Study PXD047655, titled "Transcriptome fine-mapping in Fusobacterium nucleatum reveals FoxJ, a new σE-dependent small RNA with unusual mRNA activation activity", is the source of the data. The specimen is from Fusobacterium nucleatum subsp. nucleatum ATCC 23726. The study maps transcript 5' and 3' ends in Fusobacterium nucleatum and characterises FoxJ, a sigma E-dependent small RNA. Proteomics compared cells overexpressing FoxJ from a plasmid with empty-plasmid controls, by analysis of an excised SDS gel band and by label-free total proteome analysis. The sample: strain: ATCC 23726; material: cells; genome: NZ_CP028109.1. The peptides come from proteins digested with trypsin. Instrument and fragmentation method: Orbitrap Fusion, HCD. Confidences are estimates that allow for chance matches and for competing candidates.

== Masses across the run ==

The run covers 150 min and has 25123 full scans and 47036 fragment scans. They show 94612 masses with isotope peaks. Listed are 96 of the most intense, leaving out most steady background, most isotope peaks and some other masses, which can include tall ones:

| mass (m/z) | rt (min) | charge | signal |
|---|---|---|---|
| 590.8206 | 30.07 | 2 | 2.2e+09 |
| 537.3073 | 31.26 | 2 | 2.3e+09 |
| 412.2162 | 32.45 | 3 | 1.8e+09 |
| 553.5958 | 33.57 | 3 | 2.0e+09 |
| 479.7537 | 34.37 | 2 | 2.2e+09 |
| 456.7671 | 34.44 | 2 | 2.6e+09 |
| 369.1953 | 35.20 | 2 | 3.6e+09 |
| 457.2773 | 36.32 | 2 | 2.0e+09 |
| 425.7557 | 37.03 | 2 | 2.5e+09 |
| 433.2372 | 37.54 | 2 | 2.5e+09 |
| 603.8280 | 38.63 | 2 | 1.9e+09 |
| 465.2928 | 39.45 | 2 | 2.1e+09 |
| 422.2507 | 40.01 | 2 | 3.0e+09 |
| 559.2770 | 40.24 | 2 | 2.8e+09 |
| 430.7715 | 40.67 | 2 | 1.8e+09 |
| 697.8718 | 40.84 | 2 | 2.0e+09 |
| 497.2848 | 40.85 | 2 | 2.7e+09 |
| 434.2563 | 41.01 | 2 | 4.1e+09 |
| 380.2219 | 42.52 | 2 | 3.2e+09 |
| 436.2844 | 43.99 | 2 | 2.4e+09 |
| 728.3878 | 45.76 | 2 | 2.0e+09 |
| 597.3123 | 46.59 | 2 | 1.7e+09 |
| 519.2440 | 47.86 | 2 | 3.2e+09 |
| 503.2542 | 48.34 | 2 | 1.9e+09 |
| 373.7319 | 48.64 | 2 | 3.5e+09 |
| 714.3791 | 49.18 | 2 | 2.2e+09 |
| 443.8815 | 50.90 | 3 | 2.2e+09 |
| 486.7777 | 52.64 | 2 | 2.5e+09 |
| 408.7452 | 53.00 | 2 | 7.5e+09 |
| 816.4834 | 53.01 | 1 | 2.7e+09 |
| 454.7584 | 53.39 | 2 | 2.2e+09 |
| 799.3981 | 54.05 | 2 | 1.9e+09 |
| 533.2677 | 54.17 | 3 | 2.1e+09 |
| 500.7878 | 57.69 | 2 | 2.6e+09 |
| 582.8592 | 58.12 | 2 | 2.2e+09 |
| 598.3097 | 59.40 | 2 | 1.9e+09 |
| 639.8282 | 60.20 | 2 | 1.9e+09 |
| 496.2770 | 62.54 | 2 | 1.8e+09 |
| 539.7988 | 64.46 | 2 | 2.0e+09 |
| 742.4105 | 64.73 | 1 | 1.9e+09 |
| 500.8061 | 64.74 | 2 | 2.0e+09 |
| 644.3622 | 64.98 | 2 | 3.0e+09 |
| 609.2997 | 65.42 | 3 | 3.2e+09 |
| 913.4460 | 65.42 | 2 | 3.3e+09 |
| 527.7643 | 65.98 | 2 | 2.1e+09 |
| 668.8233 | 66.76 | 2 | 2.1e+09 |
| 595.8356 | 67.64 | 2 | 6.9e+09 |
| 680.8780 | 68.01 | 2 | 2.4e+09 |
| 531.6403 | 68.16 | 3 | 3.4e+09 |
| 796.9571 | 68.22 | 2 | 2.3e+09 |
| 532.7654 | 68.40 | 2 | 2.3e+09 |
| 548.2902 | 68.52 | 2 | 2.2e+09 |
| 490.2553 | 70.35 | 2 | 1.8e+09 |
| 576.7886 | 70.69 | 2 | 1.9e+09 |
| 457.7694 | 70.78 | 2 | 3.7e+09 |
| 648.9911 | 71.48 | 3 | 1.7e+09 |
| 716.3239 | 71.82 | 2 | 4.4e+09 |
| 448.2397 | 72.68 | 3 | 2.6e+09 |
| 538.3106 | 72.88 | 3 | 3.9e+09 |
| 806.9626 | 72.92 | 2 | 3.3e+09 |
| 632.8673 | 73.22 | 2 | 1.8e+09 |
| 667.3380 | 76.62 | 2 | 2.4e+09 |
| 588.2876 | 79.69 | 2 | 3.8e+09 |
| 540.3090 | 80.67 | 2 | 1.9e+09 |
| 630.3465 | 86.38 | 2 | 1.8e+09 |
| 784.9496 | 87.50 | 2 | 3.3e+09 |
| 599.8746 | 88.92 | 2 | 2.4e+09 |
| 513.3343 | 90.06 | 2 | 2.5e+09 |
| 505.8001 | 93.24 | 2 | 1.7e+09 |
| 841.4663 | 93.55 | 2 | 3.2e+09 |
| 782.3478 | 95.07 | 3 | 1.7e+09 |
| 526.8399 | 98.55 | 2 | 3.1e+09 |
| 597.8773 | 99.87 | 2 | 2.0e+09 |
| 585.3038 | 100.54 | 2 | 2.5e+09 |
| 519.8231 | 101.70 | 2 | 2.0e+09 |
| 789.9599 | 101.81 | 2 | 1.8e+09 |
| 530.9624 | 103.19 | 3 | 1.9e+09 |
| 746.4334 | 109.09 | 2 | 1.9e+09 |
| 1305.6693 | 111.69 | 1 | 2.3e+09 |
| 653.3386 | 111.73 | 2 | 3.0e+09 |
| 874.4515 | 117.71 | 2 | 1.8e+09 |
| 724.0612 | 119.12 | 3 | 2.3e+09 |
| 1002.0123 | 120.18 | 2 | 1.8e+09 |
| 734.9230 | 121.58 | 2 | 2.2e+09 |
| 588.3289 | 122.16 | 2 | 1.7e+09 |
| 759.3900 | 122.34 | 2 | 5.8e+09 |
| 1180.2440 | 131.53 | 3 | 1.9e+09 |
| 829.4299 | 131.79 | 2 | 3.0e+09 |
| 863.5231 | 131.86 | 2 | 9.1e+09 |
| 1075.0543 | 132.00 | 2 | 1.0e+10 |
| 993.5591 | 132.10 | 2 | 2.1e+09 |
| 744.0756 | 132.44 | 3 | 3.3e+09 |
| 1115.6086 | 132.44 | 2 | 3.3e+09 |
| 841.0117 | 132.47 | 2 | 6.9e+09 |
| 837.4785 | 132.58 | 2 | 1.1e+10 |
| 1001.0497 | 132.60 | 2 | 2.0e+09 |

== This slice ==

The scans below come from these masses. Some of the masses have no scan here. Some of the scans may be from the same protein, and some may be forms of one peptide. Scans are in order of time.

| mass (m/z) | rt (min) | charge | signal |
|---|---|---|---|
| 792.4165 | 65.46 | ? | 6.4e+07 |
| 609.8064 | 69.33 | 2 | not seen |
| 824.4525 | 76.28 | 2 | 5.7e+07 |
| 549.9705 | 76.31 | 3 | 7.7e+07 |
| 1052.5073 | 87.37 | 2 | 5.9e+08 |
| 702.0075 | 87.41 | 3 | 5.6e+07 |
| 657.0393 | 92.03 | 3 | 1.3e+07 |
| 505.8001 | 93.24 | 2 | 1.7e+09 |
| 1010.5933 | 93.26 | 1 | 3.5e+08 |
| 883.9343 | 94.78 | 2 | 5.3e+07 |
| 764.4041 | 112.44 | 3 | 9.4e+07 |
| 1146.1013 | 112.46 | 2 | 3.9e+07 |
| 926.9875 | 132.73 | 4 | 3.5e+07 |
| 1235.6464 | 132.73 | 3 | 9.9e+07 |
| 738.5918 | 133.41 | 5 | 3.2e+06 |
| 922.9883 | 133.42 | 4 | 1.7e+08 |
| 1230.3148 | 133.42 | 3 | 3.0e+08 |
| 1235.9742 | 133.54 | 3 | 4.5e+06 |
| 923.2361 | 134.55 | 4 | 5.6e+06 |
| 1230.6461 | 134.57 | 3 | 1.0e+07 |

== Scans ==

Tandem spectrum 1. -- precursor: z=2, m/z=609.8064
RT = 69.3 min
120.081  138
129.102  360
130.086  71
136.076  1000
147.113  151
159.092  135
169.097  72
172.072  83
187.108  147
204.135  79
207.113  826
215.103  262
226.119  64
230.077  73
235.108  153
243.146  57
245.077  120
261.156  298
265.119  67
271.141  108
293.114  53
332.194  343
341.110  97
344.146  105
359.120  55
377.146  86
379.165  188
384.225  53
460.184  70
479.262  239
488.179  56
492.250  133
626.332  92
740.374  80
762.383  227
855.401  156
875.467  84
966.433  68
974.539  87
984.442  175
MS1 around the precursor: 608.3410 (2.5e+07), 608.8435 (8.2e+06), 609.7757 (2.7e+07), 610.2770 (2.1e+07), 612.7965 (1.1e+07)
Ranked matches:
* VDELGNVICEK: 99%
Protein: 3-oxoacid CoA-transferase, A subunit (ctfA, D5RCS0)
Peak labels: 147.113 (y1), 379.165 (y3), 492.250 (y4), 762.383 (y7), 875.467 (y8), 215.103 (b2), 344.146 (b3), 129.102 (y1-H2O), 130.086 (y1-NH3), 187.108 (a2), 271.141 (internal GNV), 384.225 (internal LGNV)

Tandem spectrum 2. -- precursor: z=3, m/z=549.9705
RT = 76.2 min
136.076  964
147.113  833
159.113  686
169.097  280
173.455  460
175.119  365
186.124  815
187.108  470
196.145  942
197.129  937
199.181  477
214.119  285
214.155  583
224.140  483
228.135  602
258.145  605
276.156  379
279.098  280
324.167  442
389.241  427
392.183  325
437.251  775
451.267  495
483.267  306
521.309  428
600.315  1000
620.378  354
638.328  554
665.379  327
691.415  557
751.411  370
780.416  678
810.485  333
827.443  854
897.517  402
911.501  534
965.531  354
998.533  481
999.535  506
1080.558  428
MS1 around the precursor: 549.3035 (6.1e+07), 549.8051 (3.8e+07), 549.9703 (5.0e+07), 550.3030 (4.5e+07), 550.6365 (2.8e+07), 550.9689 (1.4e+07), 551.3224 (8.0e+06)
Ranked matches:
* QIINVDGKDYLLEK: 99%
Protein: 3-oxoacid CoA-transferase, A subunit (ctfA, D5RCS0)
Peak labels: 147.113 (y1), 276.156 (y2), 389.241 (y3), 780.416 (y6), 965.531 (y8), 483.267 (y8 2+), 1080.558 (y9), 258.145 (y2-H2O), 638.328 (y11-H2O 2+), 224.140 (b2-H2O), 451.267 (b4-H2O), 214.155 (a2), 392.183 (internal DYL), 136.076 (imm(Y))

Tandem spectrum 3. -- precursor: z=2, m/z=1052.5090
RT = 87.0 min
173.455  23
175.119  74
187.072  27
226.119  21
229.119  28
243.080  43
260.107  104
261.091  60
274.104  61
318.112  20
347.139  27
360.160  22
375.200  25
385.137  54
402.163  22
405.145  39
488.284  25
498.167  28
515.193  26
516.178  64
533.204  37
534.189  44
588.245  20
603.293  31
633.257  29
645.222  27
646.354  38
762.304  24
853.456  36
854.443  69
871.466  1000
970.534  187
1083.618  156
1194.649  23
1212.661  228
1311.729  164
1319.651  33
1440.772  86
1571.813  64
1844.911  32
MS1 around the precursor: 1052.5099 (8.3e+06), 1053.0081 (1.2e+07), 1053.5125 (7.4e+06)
Ranked matches:
* MQSGEMEVELVPQGTLAER: 99%
Protein: 3-oxoacid CoA-transferase, A subunit (ctfA, D5RCS0)
Peak labels: 175.119 (y1), 375.200 (y3), 488.284 (y4), 646.354 (y6), 871.466 (y8), 970.534 (y9), 1083.618 (y10), 1212.661 (y11), 1311.729 (y12), 1440.772 (y13), 1571.813 (y14), 1844.911 (y17), 260.107 (b2), 347.139 (b3), 533.204 (b5), 853.456 (y8-H2O), 854.443 (y8-NH3), 1194.649 (y11-H2O), 243.080 (b2-NH3), 515.193 (b5-H2O), 516.178 (b5-NH3), 187.072 (internal GE), 226.119 (internal PQ), 229.119 (internal EV), 261.091 (internal EM), 274.104 (internal SGE), 318.112 (internal GEM), 360.160 (internal MEV), 402.163 (internal QSGE), 405.145 (internal SGEM)

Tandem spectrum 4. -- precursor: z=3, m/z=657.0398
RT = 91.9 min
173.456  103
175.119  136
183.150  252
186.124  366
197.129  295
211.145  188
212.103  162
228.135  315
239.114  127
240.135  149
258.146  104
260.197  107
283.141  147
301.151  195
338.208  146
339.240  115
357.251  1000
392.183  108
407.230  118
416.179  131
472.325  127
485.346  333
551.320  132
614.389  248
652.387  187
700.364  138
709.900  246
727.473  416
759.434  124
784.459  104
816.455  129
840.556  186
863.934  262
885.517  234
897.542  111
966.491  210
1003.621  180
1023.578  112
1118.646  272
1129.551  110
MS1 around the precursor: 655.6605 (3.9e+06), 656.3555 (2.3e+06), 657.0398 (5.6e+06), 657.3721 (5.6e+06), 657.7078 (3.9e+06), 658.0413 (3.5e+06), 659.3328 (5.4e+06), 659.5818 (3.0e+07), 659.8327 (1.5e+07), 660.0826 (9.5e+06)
Ranked matches:
* [-17.0265]-QIINVDGKDYLLEKPIK: 50%
* [-17.0265]-QIINVDGKDYLLEKPLK: 50%
Protein: 3-oxoacid CoA-transferase, A subunit (ctfA, D5RCS0)
Peak labels for the leading candidate: 260.197 (y2), 357.251 (y3), 485.346 (y4), 614.389 (y5), 727.473 (y6), 840.556 (y7), 1003.621 (y8), 1118.646 (y9), 652.387 (y11 2+), 709.900 (y12 2+), 759.434 (y13 2+), 816.455 (y14 2+), 338.208 (b3), 551.320 (b5), 966.491 (b9), 1129.551 (b10), 339.240 (y3-H2O), 197.129 (a2), 183.150 (internal PI-CO), 186.124 (internal GK), 211.145 (internal PI), 228.135 (internal IN), 240.135 (internal EK-H2O), 258.146 (internal EK), 301.151 (internal DGK), 392.183 (internal DYL), 416.179 (internal DGKD)

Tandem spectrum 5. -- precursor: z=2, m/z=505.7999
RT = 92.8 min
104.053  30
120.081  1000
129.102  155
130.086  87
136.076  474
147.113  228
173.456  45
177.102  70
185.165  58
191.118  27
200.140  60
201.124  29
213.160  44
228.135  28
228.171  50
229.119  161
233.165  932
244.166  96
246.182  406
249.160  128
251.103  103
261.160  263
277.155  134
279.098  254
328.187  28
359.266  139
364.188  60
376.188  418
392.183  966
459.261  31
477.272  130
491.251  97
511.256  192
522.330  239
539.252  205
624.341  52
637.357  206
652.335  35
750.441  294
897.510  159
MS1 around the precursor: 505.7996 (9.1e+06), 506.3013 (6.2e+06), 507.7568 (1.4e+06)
Ranked matches:
* IFIDYIVK: 99%
Protein: 3-oxoacid CoA-transferase, A subunit (ctfA, D5RCS0)
Peak labels: 147.113 (y1), 246.182 (y2), 359.266 (y3), 522.330 (y4), 637.357 (y5), 750.441 (y6), 897.510 (y7), 261.160 (b2), 652.335 (b5), 129.102 (y1-H2O), 130.086 (y1-NH3), 228.171 (y2-H2O), 233.165 (a2), 624.341 (a5), 185.165 (internal IV-CO), 201.124 (internal ID-CO), 213.160 (internal IV), 229.119 (internal ID), 249.160 (internal YI-CO), 251.103 (internal DY-CO), 277.155 (internal YI), 279.098 (internal DY), 376.188 (internal FID), 392.183 (internal IDY), 491.251 (internal DYIV), 539.252 (internal FIDY), 120.081 (imm(F)), 136.076 (imm(Y))

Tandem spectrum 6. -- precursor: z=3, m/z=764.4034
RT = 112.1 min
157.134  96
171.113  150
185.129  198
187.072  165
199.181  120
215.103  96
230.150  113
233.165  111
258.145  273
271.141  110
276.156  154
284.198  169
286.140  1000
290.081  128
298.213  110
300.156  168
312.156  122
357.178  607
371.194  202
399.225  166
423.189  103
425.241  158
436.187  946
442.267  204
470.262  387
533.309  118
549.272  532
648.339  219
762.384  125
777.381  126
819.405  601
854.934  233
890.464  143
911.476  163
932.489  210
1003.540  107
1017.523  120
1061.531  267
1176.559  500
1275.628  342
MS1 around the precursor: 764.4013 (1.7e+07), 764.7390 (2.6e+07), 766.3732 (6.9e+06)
Ranked matches:
* ADVALIFGTKVDELGNVIC[+57.0215]EK: 99%
Protein: 3-oxoacid CoA-transferase, A subunit (ctfA, D5RCS0)
Peak labels: 276.156 (y2), 436.187 (y3), 549.272 (y4), 648.339 (y5), 762.384 (y6), 819.405 (y7), 932.489 (y8), 1061.531 (y9), 1176.559 (y10), 1275.628 (y11), 854.934 (y15 2+), 911.476 (y16 2+), 1003.540 (y18 2+), 187.072 (b2), 286.140 (b3), 357.178 (b4), 470.262 (b5), 258.145 (a3), 442.267 (a5), 157.134 (internal AL-CO), 171.113 (internal VA), 185.129 (internal AL), 215.103 (internal DV), 230.150 (internal TK), 271.141 (internal GNV), 284.198 (internal VAL), 290.081 (internal C[+57.0215]E), 298.213 (internal ALI), 300.156 (internal ELG), 399.225 (internal DVAL)

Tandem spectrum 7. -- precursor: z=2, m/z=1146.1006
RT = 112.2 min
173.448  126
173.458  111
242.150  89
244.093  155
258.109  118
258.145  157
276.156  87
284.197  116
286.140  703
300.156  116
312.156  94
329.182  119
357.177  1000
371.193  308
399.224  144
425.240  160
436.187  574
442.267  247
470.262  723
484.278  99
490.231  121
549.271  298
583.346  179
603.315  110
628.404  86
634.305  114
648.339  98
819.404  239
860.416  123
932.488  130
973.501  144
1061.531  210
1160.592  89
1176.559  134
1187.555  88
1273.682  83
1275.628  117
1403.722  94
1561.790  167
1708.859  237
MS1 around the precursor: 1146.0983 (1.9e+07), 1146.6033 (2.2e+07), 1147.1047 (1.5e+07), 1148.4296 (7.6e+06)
Same neutral mass as scan 6, in a different charge state and at about the same time. Recurring here: scan 6's y3, y4, y5, y7, y8, y9, y10 and y11.
Ranked matches:
* ADVALIFGTKVDELGNVIC[+57.0215]EK: 99%
Protein: 3-oxoacid CoA-transferase, A subunit (ctfA, D5RCS0)
Peak labels: 276.156 (y2), 436.187 (y3), 549.271 (y4), 648.339 (y5), 819.404 (y7), 932.488 (y8), 1061.531 (y9), 1176.559 (y10), 1275.628 (y11), 1403.722 (y12), 1561.790 (y14), 1708.859 (y15), 286.140 (b3), 357.177 (b4), 470.262 (b5), 583.346 (b6), 258.145 (a3), 329.182 (a4), 442.267 (a5), 284.197 (internal VAL), 300.156 (internal ELG), 399.224 (internal DVAL)

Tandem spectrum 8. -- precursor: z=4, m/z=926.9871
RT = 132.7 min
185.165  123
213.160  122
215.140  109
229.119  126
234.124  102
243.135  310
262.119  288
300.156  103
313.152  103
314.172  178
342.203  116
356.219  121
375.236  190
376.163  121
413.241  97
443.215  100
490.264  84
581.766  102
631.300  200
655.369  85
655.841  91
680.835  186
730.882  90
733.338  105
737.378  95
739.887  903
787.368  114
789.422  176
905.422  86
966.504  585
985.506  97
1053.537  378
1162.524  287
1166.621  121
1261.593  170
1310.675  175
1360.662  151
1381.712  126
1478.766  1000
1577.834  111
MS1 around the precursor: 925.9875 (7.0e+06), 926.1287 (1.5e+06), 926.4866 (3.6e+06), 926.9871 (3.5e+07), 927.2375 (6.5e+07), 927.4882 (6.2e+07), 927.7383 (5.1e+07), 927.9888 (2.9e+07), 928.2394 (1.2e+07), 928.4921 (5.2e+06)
Ranked matches:
* NFNPLM[+15.9949]ATAADVVIVEALEIVPAGSLSPEHLDISR: 90%
Protein: 3-oxoacid CoA-transferase, A subunit (ctfA, D5RCS0)
Peak labels: 375.236 (y3), 490.264 (y4), 966.504 (y8), 1053.537 (y9), 1166.621 (y10), 1310.675 (y12), 655.841 (y12 2+), 1381.712 (y13), 1478.766 (y14), 739.887 (y14 2+), 1577.834 (y15), 789.422 (y15 2+), 262.119 (b2), 376.163 (b3), 733.338 (b6), 905.422 (b8), 1162.524 (b11), 1261.593 (b12), 1360.662 (b13), 730.882 (y14-H2O 2+), 234.124 (a2), 185.165 (internal VI-CO), 213.160 (internal VI), 215.140 (internal LE-CO), 229.119 (internal VE), 243.135 (internal LE), 300.156 (internal VEA), 313.152 (internal PAGS), 314.172 (internal DVV), 342.203 (internal IVE), 356.219 (internal LEI), 413.241 (internal IVEA), 443.215 (internal EALE)

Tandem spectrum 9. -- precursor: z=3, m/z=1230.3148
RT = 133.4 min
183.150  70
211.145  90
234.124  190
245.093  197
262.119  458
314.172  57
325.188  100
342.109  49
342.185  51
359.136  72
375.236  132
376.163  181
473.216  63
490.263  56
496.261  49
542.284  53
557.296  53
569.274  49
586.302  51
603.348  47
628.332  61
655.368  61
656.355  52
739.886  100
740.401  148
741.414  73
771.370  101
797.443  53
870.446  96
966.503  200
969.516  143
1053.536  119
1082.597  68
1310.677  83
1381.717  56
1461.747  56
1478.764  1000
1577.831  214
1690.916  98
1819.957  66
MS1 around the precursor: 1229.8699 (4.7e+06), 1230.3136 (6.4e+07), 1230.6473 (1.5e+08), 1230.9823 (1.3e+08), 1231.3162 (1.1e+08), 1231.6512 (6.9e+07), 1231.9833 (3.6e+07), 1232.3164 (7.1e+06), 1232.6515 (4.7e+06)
Against scan 8, the neutral mass is about 16.00 Da lighter. Shared peaks include that scan's y4, y8, y9, y12, y13, y14, y14 2+ and y15.
Ranked matches:
* NFNPLMATAADVVIVEALEIVPAGSLSPEHLDISR: 90%
Protein: 3-oxoacid CoA-transferase, A subunit (ctfA, D5RCS0)
Peak labels: 375.236 (y3), 490.263 (y4), 603.348 (y5), 740.401 (y6), 966.503 (y8), 1053.536 (y9), 1310.677 (y12), 1381.717 (y13), 1478.764 (y14), 739.886 (y14 2+), 1577.831 (y15), 1690.916 (y16), 1819.957 (y17), 262.119 (b2), 376.163 (b3), 473.216 (b4), 586.302 (b5), 1461.747 (y14-NH3), 245.093 (b2-NH3), 359.136 (b3-NH3), 569.274 (b5-NH3), 234.124 (a2), 183.150 (internal PL-CO), 211.145 (internal PL), 314.172 (internal DVV), 325.188 (internal NPL), 342.185 (internal PLM)

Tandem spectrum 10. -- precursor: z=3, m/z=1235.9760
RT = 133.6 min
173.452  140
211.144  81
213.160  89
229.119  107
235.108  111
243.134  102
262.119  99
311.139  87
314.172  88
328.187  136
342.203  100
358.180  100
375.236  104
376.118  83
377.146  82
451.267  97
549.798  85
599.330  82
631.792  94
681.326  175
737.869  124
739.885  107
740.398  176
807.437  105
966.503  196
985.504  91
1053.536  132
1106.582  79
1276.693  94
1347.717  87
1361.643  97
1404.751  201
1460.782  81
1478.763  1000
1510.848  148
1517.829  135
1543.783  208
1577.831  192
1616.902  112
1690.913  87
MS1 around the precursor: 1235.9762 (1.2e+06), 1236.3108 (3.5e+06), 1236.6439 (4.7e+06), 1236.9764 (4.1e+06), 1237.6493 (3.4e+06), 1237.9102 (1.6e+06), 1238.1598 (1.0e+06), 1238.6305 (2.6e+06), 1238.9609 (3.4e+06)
Relative to scan 8, the neutral mass is about 0.99 Da heavier. Shared peaks include scan 8's b2, y3, y8, y9, y14, y14 2+ and y15. Moved by the same mass: that scan's b3 to 377.146, b13 to 1361.643.
Ranked matches:
* NFN[+0.9840]PLM[+15.9949]ATAADVVIVEALEIVPAGSLSPEHLDISR: 85%
* something unlisted: 15%
Protein: 3-oxoacid CoA-transferase, A subunit (ctfA, D5RCS0)
Peak labels: 375.236 (y3), 966.503 (y8), 1053.536 (y9), 1478.763 (y14), 739.885 (y14 2+), 1577.831 (y15), 1690.913 (y16), 262.119 (b2), 377.146 (b3), 1361.643 (b13), 1543.783 (b30-NH3 2+), 211.144 (internal PL), 213.160 (internal VI), 229.119 (internal VE), 243.134 (internal LE), 314.172 (internal DVV), 342.203 (internal IVE), 358.180 (internal PLM[+15.9949])

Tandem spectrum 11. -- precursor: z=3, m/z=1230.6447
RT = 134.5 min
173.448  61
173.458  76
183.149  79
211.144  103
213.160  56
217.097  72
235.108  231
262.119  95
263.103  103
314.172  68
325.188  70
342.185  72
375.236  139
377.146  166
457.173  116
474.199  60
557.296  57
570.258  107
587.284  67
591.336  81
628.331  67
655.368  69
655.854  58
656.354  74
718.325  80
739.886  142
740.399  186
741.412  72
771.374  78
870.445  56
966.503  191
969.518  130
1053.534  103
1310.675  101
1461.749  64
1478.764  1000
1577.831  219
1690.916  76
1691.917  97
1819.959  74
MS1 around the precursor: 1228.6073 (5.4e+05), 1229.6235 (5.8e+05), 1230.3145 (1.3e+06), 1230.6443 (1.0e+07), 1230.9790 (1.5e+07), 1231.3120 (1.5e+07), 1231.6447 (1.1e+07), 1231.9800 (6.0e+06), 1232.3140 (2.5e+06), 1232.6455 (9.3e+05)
Against scan 9, this peptide measures about 0.99 Da heavier. Shared peaks include that scan's y8, y9, y12, y14, y14 2+, y15, y16 and y17. Moved by the same mass: that scan's b3 to 377.146, b4 to 474.199, b5 to 587.284.
Ranked matches:
* NFN[+0.9840]PLMATAADVVIVEALEIVPAGSLSPEHLDISR: 65%
* N[+0.9840]FNPLMATAADVVIVEALEIVPAGSLSPEHLDISR: 20%
* something unlisted: 15%
Protein: 3-oxoacid CoA-transferase, A subunit (ctfA, D5RCS0)
Peak labels for the leading candidate: 375.236 (y3), 740.399 (y6), 966.503 (y8), 1053.534 (y9), 1310.675 (y12), 1478.764 (y14), 739.886 (y14 2+), 1577.831 (y15), 1690.916 (y16), 1819.959 (y17), 262.119 (b2), 377.146 (b3), 474.199 (b4), 587.284 (b5), 718.325 (b6), 1461.749 (y14-NH3), 457.173 (b4-NH3), 570.258 (b5-NH3), 183.149 (internal PL-CO), 211.144 (internal PL), 213.160 (internal VI), 235.108 (internal FN[+0.9840]-CO), 263.103 (internal FN[+0.9840]), 314.172 (internal DVV), 325.188 (internal VPAG), 342.185 (internal PLM), 1691.917 (y16 13C)

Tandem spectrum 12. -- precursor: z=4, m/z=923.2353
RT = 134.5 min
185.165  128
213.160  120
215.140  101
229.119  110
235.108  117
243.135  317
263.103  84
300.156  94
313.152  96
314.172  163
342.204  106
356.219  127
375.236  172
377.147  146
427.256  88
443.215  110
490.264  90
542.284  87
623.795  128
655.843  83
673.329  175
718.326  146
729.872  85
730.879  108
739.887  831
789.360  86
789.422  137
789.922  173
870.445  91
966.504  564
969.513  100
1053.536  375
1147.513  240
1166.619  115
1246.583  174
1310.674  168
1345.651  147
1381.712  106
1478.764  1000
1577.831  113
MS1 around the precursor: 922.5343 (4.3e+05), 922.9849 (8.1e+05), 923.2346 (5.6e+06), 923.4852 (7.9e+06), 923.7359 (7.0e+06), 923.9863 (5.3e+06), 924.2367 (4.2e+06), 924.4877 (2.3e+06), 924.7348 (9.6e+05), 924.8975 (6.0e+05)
Against scan 9, the neutral mass is about 0.99 Da heavier. Shared peaks include scan 9's y4, y8, y9, y12, y13, y14, y14 2+ and y15. Moved by the same mass: scan 9's b2 to 263.103, b3 to 377.147.
Ranked matches:
* N[+0.9840]FNPLMATAADVVIVEALEIVPAGSLSPEHLDISR: 85%
* something unlisted: 15%
Protein: 3-oxoacid CoA-transferase, A subunit (ctfA, D5RCS0)
Peak labels: 375.236 (y3), 490.264 (y4), 966.504 (y8), 1053.536 (y9), 1166.619 (y10), 1310.674 (y12), 655.843 (y12 2+), 1381.712 (y13), 1478.764 (y14), 739.887 (y14 2+), 1577.831 (y15), 789.422 (y15 2+), 263.103 (b2), 377.147 (b3), 718.326 (b6), 789.360 (b7), 1147.513 (b11), 1246.583 (b12), 1345.651 (b13), 730.879 (y14-H2O 2+), 235.108 (a2), 185.165 (internal VI-CO), 213.160 (internal VI), 215.140 (internal LE-CO), 229.119 (internal VE), 243.135 (internal LE), 300.156 (internal VEA), 313.152 (internal PAGS), 314.172 (internal DVV), 342.204 (internal IVE), 356.219 (internal LEI), 427.256 (internal DVVI), 443.215 (internal EALE), 789.922 (y15 2+ 13C)

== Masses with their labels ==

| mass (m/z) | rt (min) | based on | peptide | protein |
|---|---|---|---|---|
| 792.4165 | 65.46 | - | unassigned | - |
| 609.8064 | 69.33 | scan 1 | VDELGNVICEK | ctfA |
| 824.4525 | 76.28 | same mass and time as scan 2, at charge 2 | QIINVDGKDYLLEK | ctfA |
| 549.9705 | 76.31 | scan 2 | QIINVDGKDYLLEK | ctfA |
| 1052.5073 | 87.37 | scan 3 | MQSGEMEVELVPQGTLAER | ctfA |
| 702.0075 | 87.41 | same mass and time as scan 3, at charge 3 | MQSGEMEVELVPQGTLAER | ctfA |
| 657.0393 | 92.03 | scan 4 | [-17.0265]-QIINVDGKDYLLEKPIK (I or L uncertain) | ctfA |
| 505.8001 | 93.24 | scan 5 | IFIDYIVK | ctfA |
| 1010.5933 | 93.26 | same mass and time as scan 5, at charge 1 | IFIDYIVK | ctfA |
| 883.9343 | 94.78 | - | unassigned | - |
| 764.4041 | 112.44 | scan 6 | ADVALIFGTKVDELGNVIC[+57.0215]EK | ctfA |
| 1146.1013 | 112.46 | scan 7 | ADVALIFGTKVDELGNVIC[+57.0215]EK | ctfA |
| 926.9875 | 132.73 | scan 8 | NFNPLM[+15.9949]ATAADVVIVEALEIVPAGSLSPEHLDISR | ctfA |
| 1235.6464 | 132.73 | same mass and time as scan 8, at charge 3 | NFNPLM[+15.9949]ATAADVVIVEALEIVPAGSLSPEHLDISR | ctfA |
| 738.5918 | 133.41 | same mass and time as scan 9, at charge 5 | NFNPLMATAADVVIVEALEIVPAGSLSPEHLDISR | ctfA |
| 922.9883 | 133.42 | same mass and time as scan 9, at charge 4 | NFNPLMATAADVVIVEALEIVPAGSLSPEHLDISR | ctfA |
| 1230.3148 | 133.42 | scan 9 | NFNPLMATAADVVIVEALEIVPAGSLSPEHLDISR | ctfA |
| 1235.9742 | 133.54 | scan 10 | NFN[+0.9840]PLM[+15.9949]ATAADVVIVEALEIVPAGSLSPEHLDISR | ctfA |
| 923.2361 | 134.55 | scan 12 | N[+0.9840]FNPLMATAADVVIVEALEIVPAGSLSPEHLDISR | ctfA |
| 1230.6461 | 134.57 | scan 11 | NFN[+0.9840]PLMATAADVVIVEALEIVPAGSLSPEHLDISR (site uncertain) | ctfA |

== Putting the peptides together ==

- Scans 1, 2, 3, 4, 5, 6, 7, 8, 9, 10, 11 and 12: 7 peptides of 3-oxoacid CoA-transferase, A subunit (ctfA, D5RCS0). These scans cover residues 88-106, 132-169 and 173-215 of its 217 residues.